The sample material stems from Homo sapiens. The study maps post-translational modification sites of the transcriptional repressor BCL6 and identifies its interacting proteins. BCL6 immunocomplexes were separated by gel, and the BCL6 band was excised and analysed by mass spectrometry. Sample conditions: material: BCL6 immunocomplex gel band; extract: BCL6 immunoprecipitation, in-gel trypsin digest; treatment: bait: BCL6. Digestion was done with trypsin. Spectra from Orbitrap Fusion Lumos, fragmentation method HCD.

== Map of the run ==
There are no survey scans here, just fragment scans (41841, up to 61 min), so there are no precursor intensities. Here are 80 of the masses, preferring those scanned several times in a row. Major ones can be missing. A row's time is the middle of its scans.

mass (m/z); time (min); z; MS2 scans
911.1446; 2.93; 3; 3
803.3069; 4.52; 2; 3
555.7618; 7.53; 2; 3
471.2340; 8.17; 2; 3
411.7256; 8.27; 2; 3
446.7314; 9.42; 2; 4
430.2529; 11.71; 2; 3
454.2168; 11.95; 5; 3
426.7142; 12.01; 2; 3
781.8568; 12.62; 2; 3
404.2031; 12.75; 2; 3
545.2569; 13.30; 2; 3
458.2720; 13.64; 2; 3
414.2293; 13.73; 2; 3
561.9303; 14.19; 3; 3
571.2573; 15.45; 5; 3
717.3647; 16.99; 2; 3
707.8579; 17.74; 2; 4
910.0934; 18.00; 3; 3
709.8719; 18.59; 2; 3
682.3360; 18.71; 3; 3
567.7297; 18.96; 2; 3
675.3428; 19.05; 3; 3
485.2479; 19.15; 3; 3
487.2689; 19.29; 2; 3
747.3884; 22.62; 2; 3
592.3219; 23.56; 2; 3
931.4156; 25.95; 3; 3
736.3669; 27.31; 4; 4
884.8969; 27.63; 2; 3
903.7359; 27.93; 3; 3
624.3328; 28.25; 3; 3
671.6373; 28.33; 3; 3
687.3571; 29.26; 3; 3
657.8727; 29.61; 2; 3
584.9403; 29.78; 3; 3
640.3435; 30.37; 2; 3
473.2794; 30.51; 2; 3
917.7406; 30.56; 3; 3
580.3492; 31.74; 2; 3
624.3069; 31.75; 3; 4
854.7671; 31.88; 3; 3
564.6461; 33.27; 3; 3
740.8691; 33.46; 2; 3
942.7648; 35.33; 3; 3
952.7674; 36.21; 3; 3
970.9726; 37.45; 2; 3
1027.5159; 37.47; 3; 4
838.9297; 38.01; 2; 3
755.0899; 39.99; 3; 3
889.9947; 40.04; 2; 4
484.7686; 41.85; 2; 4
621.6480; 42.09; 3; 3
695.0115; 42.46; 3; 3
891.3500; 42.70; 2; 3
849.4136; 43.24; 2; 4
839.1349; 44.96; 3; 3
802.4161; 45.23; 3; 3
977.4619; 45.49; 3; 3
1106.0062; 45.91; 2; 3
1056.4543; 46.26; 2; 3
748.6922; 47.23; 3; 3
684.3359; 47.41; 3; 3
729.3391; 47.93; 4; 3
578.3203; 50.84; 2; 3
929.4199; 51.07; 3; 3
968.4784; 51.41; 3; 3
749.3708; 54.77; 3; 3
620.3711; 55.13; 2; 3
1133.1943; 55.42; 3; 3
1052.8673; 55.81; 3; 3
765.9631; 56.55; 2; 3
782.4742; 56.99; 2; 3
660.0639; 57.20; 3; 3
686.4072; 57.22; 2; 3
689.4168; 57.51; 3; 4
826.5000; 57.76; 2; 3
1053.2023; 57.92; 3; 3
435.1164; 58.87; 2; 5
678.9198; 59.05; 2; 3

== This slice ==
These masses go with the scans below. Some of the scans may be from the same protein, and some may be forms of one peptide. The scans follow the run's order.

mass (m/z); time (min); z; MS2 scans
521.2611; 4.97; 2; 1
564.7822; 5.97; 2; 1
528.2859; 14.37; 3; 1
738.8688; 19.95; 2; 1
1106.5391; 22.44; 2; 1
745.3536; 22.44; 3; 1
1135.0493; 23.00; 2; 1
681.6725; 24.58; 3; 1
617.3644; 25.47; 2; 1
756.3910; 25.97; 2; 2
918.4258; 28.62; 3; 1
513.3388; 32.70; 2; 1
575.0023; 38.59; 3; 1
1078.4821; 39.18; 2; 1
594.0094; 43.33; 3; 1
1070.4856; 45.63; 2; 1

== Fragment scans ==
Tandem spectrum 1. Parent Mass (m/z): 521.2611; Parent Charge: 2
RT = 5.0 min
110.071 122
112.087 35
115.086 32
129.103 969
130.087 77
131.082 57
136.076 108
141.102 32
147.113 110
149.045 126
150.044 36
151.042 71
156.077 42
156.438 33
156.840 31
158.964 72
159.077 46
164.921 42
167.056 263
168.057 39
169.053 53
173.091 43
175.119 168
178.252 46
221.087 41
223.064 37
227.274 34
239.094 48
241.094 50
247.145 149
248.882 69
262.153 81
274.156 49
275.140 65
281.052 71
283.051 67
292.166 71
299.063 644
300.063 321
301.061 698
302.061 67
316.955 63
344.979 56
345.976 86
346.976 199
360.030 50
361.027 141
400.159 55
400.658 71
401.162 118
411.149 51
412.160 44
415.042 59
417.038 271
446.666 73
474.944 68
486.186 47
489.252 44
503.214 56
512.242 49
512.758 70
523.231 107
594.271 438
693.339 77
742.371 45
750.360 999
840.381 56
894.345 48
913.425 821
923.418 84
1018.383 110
Matched peaks:
* 175.119 = y1 +R
* 523.231 = y4 +STC(cam)
* 594.271 = y5 +A
* 693.339 = y6 +V
* 750.360 = y7 +G
* 913.425 = y8 +Y
* 292.166 = b2 +KY
* 274.156 = b2-H2O
* 275.140 = b2-NH3
* 112.087 = immonium R-NH3
* 136.076 = immonium Y
Peptide call: KYGVASTC(cam)R, probability 99%

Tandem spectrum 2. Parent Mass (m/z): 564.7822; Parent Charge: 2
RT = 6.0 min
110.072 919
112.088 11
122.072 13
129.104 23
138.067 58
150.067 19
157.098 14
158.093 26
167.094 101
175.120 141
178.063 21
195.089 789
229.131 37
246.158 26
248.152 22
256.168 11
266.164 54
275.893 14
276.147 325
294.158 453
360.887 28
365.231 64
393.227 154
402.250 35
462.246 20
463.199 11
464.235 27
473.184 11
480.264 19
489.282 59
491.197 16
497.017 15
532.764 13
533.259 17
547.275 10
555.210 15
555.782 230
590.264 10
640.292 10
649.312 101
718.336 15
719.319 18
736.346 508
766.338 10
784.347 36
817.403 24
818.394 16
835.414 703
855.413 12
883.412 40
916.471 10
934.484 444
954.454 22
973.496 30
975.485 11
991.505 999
Matched peaks:
* 175.120 = y1 +R
* 246.158 = y2 +A
* 402.250 = y4 +GV
* 489.282 = y5 +S
* 649.312 = y6 +C(cam)
* 736.346 = y7 +S
* 835.414 = y8 +V
* 934.484 = y9 +V
* 991.505 = y10 +G
* 195.089 = b2 +HG
* 294.158 = b3 +V
* 393.227 = b4 +V
* 480.264 = b5 +S
* 640.292 = b6 +C(cam)
* 784.347 = b8 +SG
* 883.412 = b9 +V
* 954.454 = b10 +A
* 158.093 = y1-NH3
* 229.131 = y2-NH3
* 718.336 = y7-H2O
* 719.319 = y7-NH3
* 817.403 = y8-H2O
* 818.394 = y8-NH3
* 916.471 = y9-H2O
* 973.496 = y10-H2O
* 276.147 = b3-H2O
* 462.246 = b5-H2O
* 766.338 = b8-H2O
* 167.094 = a2
* 266.164 = a3
* 365.231 = a4
* 555.782 = precursor-H2O++
* 129.104 = internal GV-CO
* 157.098 = internal GV
* 256.168 = internal GVV
* 110.072 = immonium H
* 112.088 = immonium R-NH3
Peptide call: HGVVSC(cam)SGVAR, probability 99%

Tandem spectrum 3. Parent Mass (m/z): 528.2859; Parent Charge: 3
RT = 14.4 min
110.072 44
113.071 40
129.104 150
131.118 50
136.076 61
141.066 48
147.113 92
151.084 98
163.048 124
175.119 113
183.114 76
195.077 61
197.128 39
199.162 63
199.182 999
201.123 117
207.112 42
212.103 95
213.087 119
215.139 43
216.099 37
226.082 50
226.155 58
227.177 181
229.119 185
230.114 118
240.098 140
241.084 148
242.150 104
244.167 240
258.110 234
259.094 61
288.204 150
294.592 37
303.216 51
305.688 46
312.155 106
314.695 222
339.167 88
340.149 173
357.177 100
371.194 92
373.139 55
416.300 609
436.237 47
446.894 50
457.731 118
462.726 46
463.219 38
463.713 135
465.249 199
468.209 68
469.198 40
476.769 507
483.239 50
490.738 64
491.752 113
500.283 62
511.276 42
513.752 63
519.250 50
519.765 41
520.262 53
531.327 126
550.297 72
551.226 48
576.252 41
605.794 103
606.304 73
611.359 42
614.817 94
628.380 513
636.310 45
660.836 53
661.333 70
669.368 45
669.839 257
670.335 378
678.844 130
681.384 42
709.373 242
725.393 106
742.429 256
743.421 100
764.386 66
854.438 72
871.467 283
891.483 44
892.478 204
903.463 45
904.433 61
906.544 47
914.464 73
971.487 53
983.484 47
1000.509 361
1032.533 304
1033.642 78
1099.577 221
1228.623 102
Matched peaks:
* 147.113 = y1 +K
* 303.216 = y2 +R
* 416.300 = y3 +L
* 531.327 = y4 +D
* 628.380 = y5 +P
* 314.695 = y5++
* 742.429 = y6 +N
* 871.467 = y7 +E
* 436.237 = y7++
* 1000.509 = y8 +E
* 1099.577 = y9 +V
* 550.297 = y9++
* 1228.623 = y10 +E
* 614.817 = y10++
* 678.844 = y11++ +Q
* 227.177 = b2 +II
* 129.104 = y1-H2O
* 611.359 = y5-NH3
* 305.688 = y5-H2O++
* 725.393 = y6-NH3
* 854.438 = y7-NH3
* 983.484 = y8-NH3
* 491.752 = y8-H2O++
* 606.304 = y10-NH3++
* 669.839 = y11-H2O++
* 670.335 = y11-NH3++
* 199.182 = a2
* 201.123 = internal EV-CO
* 212.103 = internal NP
* 213.087 = internal PD
* 229.119 = internal EV
* 230.114 = internal QE-CO
* 240.098 = internal QE-H2O
* 241.084 = internal EE-H2O
* 242.150 = internal IQ
* 258.110 = internal QE
* 259.094 = internal EE
* 339.167 = internal QEV-H2O
* 357.177 = internal QEV
* 371.194 = internal IQE
* 373.139 = internal EEN
Peptide call: IIQEVEENPDLRK, probability 99%

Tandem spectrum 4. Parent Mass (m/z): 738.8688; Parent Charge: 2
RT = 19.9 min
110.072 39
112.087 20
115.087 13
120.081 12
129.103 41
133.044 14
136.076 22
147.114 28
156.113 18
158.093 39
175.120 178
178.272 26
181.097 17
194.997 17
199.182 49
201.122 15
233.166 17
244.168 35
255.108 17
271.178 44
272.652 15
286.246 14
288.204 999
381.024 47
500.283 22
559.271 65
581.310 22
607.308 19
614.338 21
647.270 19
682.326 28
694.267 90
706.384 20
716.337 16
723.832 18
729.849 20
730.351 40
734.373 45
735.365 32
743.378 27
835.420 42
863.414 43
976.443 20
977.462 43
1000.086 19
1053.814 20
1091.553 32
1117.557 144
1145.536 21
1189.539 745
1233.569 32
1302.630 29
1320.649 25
Matched peaks:
* 175.120 = y1 +R
* 288.204 = y2 +L
* 500.283 = y4 +PD
* 743.378 = y6 +EN
* 682.326 = y11++
* 734.373 = b6
* 863.414 = b7 +E
* 977.462 = b8 +N
* 1189.539 = b10 +PD
* 1302.630 = b11 +L
* 158.093 = y1-NH3
* 271.178 = y2-NH3
* 199.182 = a2
* 835.420 = a7
* 730.351 = precursor-NH3++
* 112.087 = immonium R-NH3
Peptide call: IIQEVEENPDLR and a sodium ion in place of a proton (+21.982 Da), position not fixed by the fragments, probability 90%

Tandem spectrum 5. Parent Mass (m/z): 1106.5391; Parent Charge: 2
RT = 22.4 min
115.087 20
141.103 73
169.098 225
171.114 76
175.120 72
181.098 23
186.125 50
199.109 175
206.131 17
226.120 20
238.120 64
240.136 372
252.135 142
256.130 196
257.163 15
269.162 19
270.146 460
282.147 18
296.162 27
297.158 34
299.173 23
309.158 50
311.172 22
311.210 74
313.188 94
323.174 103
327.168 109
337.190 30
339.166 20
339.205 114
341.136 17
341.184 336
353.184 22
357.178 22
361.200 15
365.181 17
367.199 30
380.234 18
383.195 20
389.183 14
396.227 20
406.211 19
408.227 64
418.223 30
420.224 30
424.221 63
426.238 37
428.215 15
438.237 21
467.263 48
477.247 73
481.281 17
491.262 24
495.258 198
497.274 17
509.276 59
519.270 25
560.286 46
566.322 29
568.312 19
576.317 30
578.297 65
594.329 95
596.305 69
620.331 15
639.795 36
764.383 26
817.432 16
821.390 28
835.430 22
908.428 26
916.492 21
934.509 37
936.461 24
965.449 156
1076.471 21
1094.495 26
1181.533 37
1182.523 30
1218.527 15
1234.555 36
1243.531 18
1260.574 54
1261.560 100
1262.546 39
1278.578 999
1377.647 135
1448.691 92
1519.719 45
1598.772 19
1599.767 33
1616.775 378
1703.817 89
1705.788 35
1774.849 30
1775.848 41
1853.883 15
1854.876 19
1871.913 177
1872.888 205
Matched peaks:
* 175.120 = y1 +R
* 361.200 = y2 +W
* 418.223 = y3 +G
* 519.270 = y4 +T
* 821.390 = y8
* 908.428 = y9 +S
* 965.449 = y10 +G
* 1094.495 = y11 +E
* 1181.533 = y12 +S
* 1278.578 = y13 +P
* 639.795 = y13++
* 1377.647 = y14 +V
* 1519.719 = y16 +AA
* 1616.775 = y17 +P
* 1703.817 = y18 +S
* 1774.849 = y19 +A
* 1871.913 = y20 +P
* 936.461 = y20++
* 199.109 = b2 +TP
* 270.146 = b3 +A
* 341.184 = b4 +A
* 438.237 = b5 +P
* 509.276 = b6 +A
* 596.305 = b7 +S
* 835.430 = b10 +PAA
* 934.509 = b11 +V
* 1448.691 = b17
* 1076.471 = y11-H2O
* 1260.574 = y13-H2O
* 1261.560 = y13-NH3
* 1598.772 = y17-H2O
* 1599.767 = y17-NH3
* 1853.883 = y20-H2O
* 1854.876 = y20-NH3
* 181.098 = b2-H2O
* 252.135 = b3-H2O
* 323.174 = b4-H2O
* 420.224 = b5-H2O
* 491.262 = b6-H2O
* 578.297 = b7-H2O
* 817.432 = b10-H2O
* 916.492 = b11-H2O
* 171.114 = a2
* 313.188 = a4
* 481.281 = a6
* 568.312 = a7
* 141.103 = internal PA-CO
* 169.098 = internal PA
* 238.120 = internal PAS-H2O
* 240.136 = internal PAA
* 256.130 = internal PAS
* 311.172 = internal AAPA
* 327.168 = internal APAS
* 337.190 = internal PAAP
* 339.205 = internal PAAV
* 353.184 = internal PASP
* 408.227 = internal PAAPA
* 424.221 = internal PASPA
* 495.258 = internal PAAPAS
* 1775.848 = y19 M+1
Peptide call: TPAAPASPAAVPSEGSGGSTTGWR, probability 99%

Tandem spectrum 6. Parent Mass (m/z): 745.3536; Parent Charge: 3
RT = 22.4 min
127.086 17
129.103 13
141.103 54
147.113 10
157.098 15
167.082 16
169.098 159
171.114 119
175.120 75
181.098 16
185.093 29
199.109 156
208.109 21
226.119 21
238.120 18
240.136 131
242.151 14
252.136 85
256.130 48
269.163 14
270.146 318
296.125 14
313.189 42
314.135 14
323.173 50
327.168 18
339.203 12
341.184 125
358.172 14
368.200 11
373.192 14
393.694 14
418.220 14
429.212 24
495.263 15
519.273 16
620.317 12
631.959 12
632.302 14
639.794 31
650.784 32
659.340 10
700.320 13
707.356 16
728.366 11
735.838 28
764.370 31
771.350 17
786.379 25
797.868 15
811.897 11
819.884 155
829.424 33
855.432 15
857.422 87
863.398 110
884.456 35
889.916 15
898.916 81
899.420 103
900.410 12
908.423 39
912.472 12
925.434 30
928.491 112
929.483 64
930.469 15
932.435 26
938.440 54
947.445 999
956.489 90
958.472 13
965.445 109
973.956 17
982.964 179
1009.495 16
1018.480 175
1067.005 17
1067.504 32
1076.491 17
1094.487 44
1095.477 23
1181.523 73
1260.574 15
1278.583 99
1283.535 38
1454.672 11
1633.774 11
Matched peaks: no assignments
Peptide call: unknown

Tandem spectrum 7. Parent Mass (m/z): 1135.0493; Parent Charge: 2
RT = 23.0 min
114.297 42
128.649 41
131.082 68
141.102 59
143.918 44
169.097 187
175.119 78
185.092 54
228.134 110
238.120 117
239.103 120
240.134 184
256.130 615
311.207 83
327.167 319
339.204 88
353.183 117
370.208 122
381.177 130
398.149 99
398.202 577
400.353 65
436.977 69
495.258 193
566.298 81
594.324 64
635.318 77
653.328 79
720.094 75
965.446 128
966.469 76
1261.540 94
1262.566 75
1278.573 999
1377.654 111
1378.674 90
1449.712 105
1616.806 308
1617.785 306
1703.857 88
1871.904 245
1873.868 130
Matched peaks:
* 175.119 = y1 +R
* 965.446 = y10
* 1278.573 = y13 +PSE
* 1377.654 = y14 +V
* 1871.904 = y20
* 256.130 = b2 +(cam)-TP
* 327.167 = b3 +A
* 398.202 = b4 +A
* 495.258 = b5 +P
* 566.298 = b6 +A
* 653.328 = b7 +S
* 1261.540 = y13-NH3
* 238.120 = b2-H2O
* 635.318 = b7-H2O
* 131.082 = a1
* 228.134 = a2
* 370.208 = a4
* 141.102 = internal PA-CO
* 169.097 = internal PA
* 185.092 = internal SP
* 240.134 = internal PAA
* 339.204 = internal PAAV
* 353.183 = internal PASP
Peptide call: (cam)-TPAAPASPAAVPSEGSGGSTTGWR, probability 40%

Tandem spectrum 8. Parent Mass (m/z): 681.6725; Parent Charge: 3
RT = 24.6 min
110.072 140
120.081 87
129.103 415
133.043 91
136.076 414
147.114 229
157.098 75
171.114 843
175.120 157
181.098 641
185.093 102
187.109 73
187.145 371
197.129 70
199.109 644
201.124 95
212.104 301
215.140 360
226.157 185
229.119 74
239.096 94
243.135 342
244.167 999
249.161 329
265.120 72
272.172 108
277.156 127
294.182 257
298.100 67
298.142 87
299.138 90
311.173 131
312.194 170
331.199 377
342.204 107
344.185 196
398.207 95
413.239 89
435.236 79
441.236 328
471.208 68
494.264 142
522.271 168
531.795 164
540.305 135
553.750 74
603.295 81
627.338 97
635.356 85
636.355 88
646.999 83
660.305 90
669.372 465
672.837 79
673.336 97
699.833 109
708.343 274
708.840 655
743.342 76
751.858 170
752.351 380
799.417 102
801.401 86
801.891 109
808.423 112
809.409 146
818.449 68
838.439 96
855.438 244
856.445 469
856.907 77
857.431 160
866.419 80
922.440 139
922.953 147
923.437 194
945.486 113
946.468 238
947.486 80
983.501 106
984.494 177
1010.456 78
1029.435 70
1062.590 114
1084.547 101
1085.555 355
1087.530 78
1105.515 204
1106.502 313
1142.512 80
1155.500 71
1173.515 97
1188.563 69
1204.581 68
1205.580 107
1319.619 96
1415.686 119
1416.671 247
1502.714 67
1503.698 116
Matched peaks:
* 147.114 = y1 +K
* 244.167 = y2 +P
* 331.199 = y3 +S
* 494.264 = y4 +Y
* 808.423 = y7 +SNI
* 945.486 = y8 +H
* 1105.515 = y9 +C(cam)
* 1204.581 = y10 +V
* 1415.686 = y12 +PN
* 708.343 = y12++
* 1502.714 = y13 +S
* 751.858 = y13++
* 801.401 = y14++ +V
* 199.109 = b2 +PT
* 312.194 = b3 +L
* 441.236 = b4 +E
* 540.305 = b5 +V
* 627.338 = b6 +S
* 838.439 = b8 +PN
* 129.103 = y1-H2O
* 226.157 = y2-H2O
* 157.098 = y3-H2O++
* 699.833 = y12-NH3++
* 743.342 = y13-NH3++
* 856.907 = y15-H2O++
* 181.098 = b2-H2O
* 294.182 = b3-H2O
* 171.114 = a2
* 413.239 = a4
* 299.138 = internal SPN
* 311.173 = internal PNV
* 342.204 = internal LEV
* 344.185 = internal TLE
* 398.207 = internal VSPN
* 471.208 = internal PNVC(cam)
* 110.072 = immonium H
* 133.043 = immonium C(cam)
* 136.076 = immonium Y
* 708.840 = y12++ M+1
* 1205.580 = y10 M+1
Peptide call: PTLEVSPNVC(cam)HSNIYSPK selected as M+1, probability 90%

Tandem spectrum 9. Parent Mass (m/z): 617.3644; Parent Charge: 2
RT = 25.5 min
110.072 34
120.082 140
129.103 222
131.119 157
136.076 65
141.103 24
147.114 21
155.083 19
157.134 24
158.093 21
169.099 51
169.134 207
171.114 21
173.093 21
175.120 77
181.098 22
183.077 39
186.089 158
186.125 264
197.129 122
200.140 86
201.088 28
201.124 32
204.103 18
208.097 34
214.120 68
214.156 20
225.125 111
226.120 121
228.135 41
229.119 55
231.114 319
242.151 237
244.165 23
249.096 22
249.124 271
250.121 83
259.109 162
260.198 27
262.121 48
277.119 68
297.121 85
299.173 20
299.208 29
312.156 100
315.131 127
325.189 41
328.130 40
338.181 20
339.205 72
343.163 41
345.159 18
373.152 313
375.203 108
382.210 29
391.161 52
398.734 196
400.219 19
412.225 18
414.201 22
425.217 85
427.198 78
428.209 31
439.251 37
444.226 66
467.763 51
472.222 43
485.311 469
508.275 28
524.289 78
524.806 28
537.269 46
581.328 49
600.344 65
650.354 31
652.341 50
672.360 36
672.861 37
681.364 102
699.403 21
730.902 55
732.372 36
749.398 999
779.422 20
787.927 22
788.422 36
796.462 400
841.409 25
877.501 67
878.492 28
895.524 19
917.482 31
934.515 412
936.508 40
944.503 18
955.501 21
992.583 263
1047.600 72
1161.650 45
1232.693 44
Matched peaks:
* 147.114 = y1 +K
* 260.198 = y2 +I
* 485.311 = y4 +PQ
* 600.344 = y5 +D
* 699.403 = y6 +V
* 796.462 = y7 +P
* 398.734 = y7++
* 895.524 = y8 +V
* 992.583 = y9 +P
* 242.151 = b2 +IQ
* 339.205 = b3 +P
* 129.103 = y1-H2O
* 225.125 = b2-NH3
* 214.156 = a2
* 312.156 = internal PVD
* 325.189 = internal QPV
* 508.275 = internal PVPVD
* 537.269 = internal PVDPQ
* 650.354 = internal PVDPQI
Peptide call: IQPVPVDPQIK, probability 99%

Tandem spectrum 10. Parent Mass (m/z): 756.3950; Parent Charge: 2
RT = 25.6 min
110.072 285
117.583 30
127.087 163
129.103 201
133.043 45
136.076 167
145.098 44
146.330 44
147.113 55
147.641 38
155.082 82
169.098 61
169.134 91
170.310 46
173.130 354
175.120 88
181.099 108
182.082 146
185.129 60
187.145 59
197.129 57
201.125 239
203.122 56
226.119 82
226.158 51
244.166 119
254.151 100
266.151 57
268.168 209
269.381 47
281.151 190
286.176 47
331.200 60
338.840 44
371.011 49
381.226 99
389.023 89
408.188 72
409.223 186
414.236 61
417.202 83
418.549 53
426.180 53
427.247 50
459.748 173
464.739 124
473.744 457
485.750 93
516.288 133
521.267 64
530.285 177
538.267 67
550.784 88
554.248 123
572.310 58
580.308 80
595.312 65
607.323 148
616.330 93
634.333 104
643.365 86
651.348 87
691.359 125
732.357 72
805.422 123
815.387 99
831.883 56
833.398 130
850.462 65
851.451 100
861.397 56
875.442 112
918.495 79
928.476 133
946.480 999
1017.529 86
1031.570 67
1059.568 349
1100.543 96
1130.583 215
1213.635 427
Matched peaks:
* 182.082 = y1 +Y
* 281.151 = y2 +V
* 409.223 = b4
* 634.333 = b6 +PQ
* 691.359 = b7 +G
* 875.442 = b9 +PS
* 946.480 = b10 +A
* 473.744 = b10++
* 1059.568 = b11 +L
* 530.285 = b11++
* 616.330 = b13++ +AT
* 197.129 = b2-H2O
* 254.151 = b3-H2O
* 928.476 = b10-H2O
* 464.739 = b10-H2O++
* 1213.635 = b13-H2O
* 607.323 = b13-H2O++
* 187.145 = a2
* 244.166 = a3
* 381.226 = a4
* 1031.570 = a11
* 127.087 = internal GP-CO
* 155.082 = internal GP
* 173.130 = internal TV-CO
* 185.129 = internal AL
* 201.125 = internal TV
* 226.119 = internal PQ
* 268.168 = internal LAT-H2O
* 286.176 = internal LAT
* 538.267 = internal PQGPSA
* 110.072 = immonium H
* 136.076 = immonium Y
Peptide call: ITGHPQGPSALATVY, probability 99%

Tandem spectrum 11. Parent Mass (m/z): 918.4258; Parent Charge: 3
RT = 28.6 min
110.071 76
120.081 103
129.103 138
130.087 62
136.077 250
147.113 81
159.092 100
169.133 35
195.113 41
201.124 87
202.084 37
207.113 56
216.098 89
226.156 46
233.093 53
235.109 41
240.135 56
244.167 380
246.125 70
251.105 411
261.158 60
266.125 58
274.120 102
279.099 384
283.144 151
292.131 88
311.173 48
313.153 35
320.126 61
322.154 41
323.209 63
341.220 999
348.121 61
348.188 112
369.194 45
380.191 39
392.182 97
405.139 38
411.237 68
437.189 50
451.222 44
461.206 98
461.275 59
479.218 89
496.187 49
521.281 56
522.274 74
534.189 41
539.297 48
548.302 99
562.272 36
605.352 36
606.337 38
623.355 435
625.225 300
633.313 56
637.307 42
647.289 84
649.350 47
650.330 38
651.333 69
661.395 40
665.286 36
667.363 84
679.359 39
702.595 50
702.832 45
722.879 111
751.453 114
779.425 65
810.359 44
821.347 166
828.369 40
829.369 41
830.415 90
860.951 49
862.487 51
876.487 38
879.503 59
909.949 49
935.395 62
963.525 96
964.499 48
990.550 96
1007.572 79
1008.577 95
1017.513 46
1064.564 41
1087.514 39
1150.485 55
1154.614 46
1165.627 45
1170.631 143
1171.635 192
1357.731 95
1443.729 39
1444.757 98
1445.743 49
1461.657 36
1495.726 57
Matched peaks:
* 147.113 = y1 +K
* 261.158 = y2 +N
* 348.188 = y3 +S
* 461.275 = y4 +L
* 548.302 = y5 +S
* 661.395 = y6 +L
* 876.487 = y8 +TN
* 963.525 = y9 +S
* 1064.564 = y10 +T
* 1165.627 = y11 +T
* 909.949 = y16++
* 266.125 = b2 +HQ
* 496.187 = b4 +DD
* 625.225 = b5 +E
* 821.347 = b7 +PV
* 935.395 = b8 +N
* 1150.485 = b10 +SQ
* 129.103 = y1-H2O
* 130.087 = y1-NH3
* 311.173 = internal PVN
* 110.071 = immonium H
* 120.081 = immonium F
* 136.077 = immonium Y
Peptide call: HQDDEPVNSQYFQTTSTNLSLSNK, probability 99%

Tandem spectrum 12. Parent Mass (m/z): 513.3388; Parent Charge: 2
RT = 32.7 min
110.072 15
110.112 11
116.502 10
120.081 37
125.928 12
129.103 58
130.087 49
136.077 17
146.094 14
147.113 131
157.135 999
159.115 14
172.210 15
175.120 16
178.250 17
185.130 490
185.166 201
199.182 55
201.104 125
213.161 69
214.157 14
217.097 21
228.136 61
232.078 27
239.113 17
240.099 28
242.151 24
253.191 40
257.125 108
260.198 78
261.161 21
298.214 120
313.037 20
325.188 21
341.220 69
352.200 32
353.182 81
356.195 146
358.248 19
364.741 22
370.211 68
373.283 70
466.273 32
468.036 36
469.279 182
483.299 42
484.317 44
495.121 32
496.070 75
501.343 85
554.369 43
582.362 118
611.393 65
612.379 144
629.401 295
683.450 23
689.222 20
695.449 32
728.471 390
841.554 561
Matched peaks:
* 147.113 = y1 +K
* 260.198 = y2 +I
* 373.283 = y3 +I
* 501.343 = y4 +Q
* 629.401 = y5 +Q
* 728.471 = y6 +V
* 364.741 = y6++
* 841.554 = y7 +L
* 185.130 = b2 +AI
* 298.214 = b3 +L
* 129.103 = y1-H2O
* 130.087 = y1-NH3
* 484.317 = y4-NH3
* 612.379 = y5-NH3
* 157.135 = a2
* 185.166 = internal LV-CO
* 213.161 = internal LV
* 214.157 = internal QI-CO
* 228.136 = internal VQ
* 242.151 = internal QI
* 257.125 = internal QQ
* 341.220 = internal LVQ
* 356.195 = internal VQQ
* 370.211 = internal QQI
* 469.279 = internal LVQQ
* 483.299 = internal QQII
Peptide call: AILVQQIIK, probability 99%

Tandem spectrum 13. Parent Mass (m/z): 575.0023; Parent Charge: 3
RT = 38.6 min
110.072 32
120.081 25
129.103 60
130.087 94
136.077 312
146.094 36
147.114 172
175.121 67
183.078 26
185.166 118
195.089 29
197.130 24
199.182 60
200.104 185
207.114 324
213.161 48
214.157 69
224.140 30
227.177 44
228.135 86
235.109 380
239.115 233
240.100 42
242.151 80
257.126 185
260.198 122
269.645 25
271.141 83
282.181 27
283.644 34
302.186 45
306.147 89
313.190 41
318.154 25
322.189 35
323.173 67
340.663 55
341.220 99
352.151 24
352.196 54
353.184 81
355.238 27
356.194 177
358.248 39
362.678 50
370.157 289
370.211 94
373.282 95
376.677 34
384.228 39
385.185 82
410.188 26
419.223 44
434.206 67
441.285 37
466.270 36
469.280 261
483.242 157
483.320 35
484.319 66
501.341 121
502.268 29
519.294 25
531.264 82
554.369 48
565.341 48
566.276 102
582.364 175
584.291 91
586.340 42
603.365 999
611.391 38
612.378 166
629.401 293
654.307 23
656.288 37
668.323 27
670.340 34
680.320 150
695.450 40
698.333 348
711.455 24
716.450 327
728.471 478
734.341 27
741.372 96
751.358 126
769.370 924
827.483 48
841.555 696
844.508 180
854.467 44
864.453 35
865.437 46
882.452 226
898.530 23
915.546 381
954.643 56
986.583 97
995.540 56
Against scan 12, the neutral mass is about 697.32 Da heavier. Recurring here: scan 12's y1, y2, y3, y4, y5, y6 and y7. Moved by the same mass: that scan's b2 to 882.452 (b8 here), b3 to 995.540 (b9 here).
Matched peaks:
* 147.114 = y1 +K
* 260.198 = y2 +I
* 373.282 = y3 +I
* 501.341 = y4 +Q
* 629.401 = y5 +Q
* 728.471 = y6 +V
* 841.555 = y7 +L
* 954.643 = y8 +I
* 239.115 = b2 +TH
* 370.157 = b3 +M
* 483.242 = b4 +L
* 584.291 = b5 +T
* 698.333 = b6 +N
* 769.370 = b7 +A
* 385.185 = b7++
* 882.452 = b8 +I
* 995.540 = b9 +L
* 129.103 = y1-H2O
* 130.087 = y1-NH3
* 484.319 = y4-NH3
* 612.378 = y5-NH3
* 566.276 = b5-H2O
* 283.644 = b5-H2O++
* 680.320 = b6-H2O
* 340.663 = b6-H2O++
* 751.358 = b7-H2O
* 376.677 = b7-NH3++
* 670.340 = a6
* 741.372 = a7
* 185.166 = internal LV-CO
* 199.182 = internal IL-CO
* 213.161 = internal LV
* 214.157 = internal QI-CO
* 227.177 = internal IL
* 228.135 = internal VQ
* 242.151 = internal QI
* 257.126 = internal QQ
* 341.220 = internal LVQ
* 355.238 = internal QII
* 356.194 = internal VQQ
* 370.211 = internal QQI
* 469.280 = internal LVQQ
* 110.072 = immonium H
Peptide call: THMLTNAILVQQIIK, probability 99%
Another precursor seems to contribute: YAAQLPALFR, charge 2, m/z 575.32; its peaks: y1 175.121, b2 235.109, b3 306.147, y2 322.189, b4 434.206, y5 603.365, y6 716.450, y7 844.508, y8 915.546, y9 986.583

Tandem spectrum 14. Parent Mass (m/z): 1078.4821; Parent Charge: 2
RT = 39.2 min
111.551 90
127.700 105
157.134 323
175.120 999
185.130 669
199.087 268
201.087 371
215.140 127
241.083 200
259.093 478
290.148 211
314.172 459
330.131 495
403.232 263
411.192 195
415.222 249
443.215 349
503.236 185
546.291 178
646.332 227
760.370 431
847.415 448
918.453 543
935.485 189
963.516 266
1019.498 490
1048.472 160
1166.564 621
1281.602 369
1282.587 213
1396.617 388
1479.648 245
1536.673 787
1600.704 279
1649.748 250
Matched peaks:
* 175.120 = y1 +R
* 290.148 = y2 +D
* 403.232 = y3 +L
* 646.332 = y5 +GW
* 760.370 = y6 +N
* 847.415 = y7 +S
* 918.453 = y8 +A
* 1019.498 = y9 +T
* 1166.564 = y10 +F
* 1281.602 = y11 +D
* 185.130 = b2 +IA
* 314.172 = b3 +E
* 443.215 = b4 +E
* 1396.617 = b13
* 1536.673 = y14-CH4SO
* 157.134 = a2
* 415.222 = a4
* 201.087 = internal AE
* 241.083 = internal EE-H2O
* 259.093 = internal EE
* 330.131 = internal AEE
Peptide call: IAEELGM(ox)DDFTASNGWLDR, probability 99%

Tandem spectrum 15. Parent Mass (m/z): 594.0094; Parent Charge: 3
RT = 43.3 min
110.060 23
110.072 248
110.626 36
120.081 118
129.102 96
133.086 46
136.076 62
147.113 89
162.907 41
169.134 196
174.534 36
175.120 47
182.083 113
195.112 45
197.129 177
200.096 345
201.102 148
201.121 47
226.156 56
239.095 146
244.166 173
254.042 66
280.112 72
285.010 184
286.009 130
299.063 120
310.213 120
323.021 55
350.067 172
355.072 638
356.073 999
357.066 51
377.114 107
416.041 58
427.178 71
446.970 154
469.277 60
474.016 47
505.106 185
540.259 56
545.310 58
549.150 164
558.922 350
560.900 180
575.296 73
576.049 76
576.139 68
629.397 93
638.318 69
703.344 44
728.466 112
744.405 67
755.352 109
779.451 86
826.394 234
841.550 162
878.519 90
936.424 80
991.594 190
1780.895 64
Matched peaks:
* 147.113 = y1 +K
* 629.397 = y5
* 728.466 = y6 +V
* 841.550 = y7 +L
* 427.178 = b3 +(cam)-THM
* 540.259 = b4 +L
* 755.352 = b6 +TN
* 826.394 = b7 +A
* 129.102 = y1-H2O
* 110.072 = immonium H
Peptide call: (cam)-THMLTNAILVQQIIK, probability 30%; alternatively TH(cam)MLTNAILVQQIIK, probability 10%
The site of the modification is ambiguous.

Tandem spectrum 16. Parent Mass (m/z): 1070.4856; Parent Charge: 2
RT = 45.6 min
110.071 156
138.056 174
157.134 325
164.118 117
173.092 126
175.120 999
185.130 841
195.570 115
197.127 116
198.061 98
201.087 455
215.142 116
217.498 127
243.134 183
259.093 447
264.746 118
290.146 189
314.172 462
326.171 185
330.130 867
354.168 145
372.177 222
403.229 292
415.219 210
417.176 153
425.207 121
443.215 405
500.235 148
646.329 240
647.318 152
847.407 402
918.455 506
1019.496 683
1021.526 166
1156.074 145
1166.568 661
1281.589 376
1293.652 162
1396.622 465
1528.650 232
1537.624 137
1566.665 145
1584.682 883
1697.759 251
Relative to scan 14, this peptide measures about 15.99 Da lighter. The peaks in common include scan 14's y2, y3, y5, y7, y8, y9, y10 and y11.
Matched peaks:
* 175.120 = y1 +R
* 290.146 = y2 +D
* 403.229 = y3 +L
* 646.329 = y5 +GW
* 847.407 = y7 +SN
* 918.455 = y8 +A
* 1019.496 = y9 +T
* 1166.568 = y10 +F
* 1281.589 = y11 +D
* 1396.622 = y12 +D
* 1584.682 = y14 +GM
* 1697.759 = y15 +L
* 185.130 = b2 +IA
* 314.172 = b3 +E
* 443.215 = b4 +E
* 1566.665 = y14-H2O
* 425.207 = b4-H2O
* 157.134 = a2
* 415.219 = a4
* 173.092 = internal TA
* 201.087 = internal AE
* 215.142 = internal EL-CO
* 243.134 = internal EL
* 259.093 = internal EE
* 330.130 = internal AEE
* 354.168 = internal EEL-H2O
* 372.177 = internal EEL
Peptide call: IAEELGMDDFTASNGWLDR, probability 99%

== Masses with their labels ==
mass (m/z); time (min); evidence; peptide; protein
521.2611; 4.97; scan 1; KYGVASTC(cam)R; CENPB
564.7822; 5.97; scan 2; HGVVSC(cam)SGVAR; CENPB
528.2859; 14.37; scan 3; IIQEVEENPDLRK; CENPB
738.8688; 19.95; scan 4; IIQEVEENPDLR + a sodium ion in place of a proton (+21.982 Da) (site open); CENPB
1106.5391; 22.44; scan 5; TPAAPASPAAVPSEGSGGSTTGWR; CENPB
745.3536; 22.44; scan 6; unassigned; -
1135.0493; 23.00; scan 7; (cam)-TPAAPASPAAVPSEGSGGSTTGWR (only a guess); CENPB, if the peptide is right
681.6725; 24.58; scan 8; PTLEVSPNVC(cam)HSNIYSPK selected as M+1; BCL6
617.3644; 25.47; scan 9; IQPVPVDPQIK; RADX
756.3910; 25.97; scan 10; ITGHPQGPSALATVY; TEX10
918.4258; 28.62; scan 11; HQDDEPVNSQYFQTTSTNLSLSNK; RADX
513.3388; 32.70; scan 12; AILVQQIIK; TEX10
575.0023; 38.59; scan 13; THMLTNAILVQQIIK; TEX10
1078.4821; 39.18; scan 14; IAEELGM(ox)DDFTASNGWLDR; CENPB
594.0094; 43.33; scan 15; (cam)-THMLTNAILVQQIIK (only a guess); TEX10, if the peptide is right
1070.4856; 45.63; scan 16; IAEELGMDDFTASNGWLDR; CENPB

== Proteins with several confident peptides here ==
- Scans 1, 2, 3, 4, 5, 14 and 16: 6 peptides of Major centromere autoantigen B (CENPB, P07199). These scans cover residues 16-28, 58-66, 107-125, 130-140 and 150-173 of its 599 residues. Scan 7 may belong here too.
- Scans 9 and 11: 2 peptides of RPA-related protein RADX (RADX, Q6NSI4). These scans cover residues 311-321 and 601-624 of its 855 residues.
- Scans 10, 12 and 13: 3 peptides of Testis-expressed protein 10 (TEX10, Q9NXF1). These scans cover residues 875-889 and 915-929 of its 929 residues. Scan 15 may belong here too.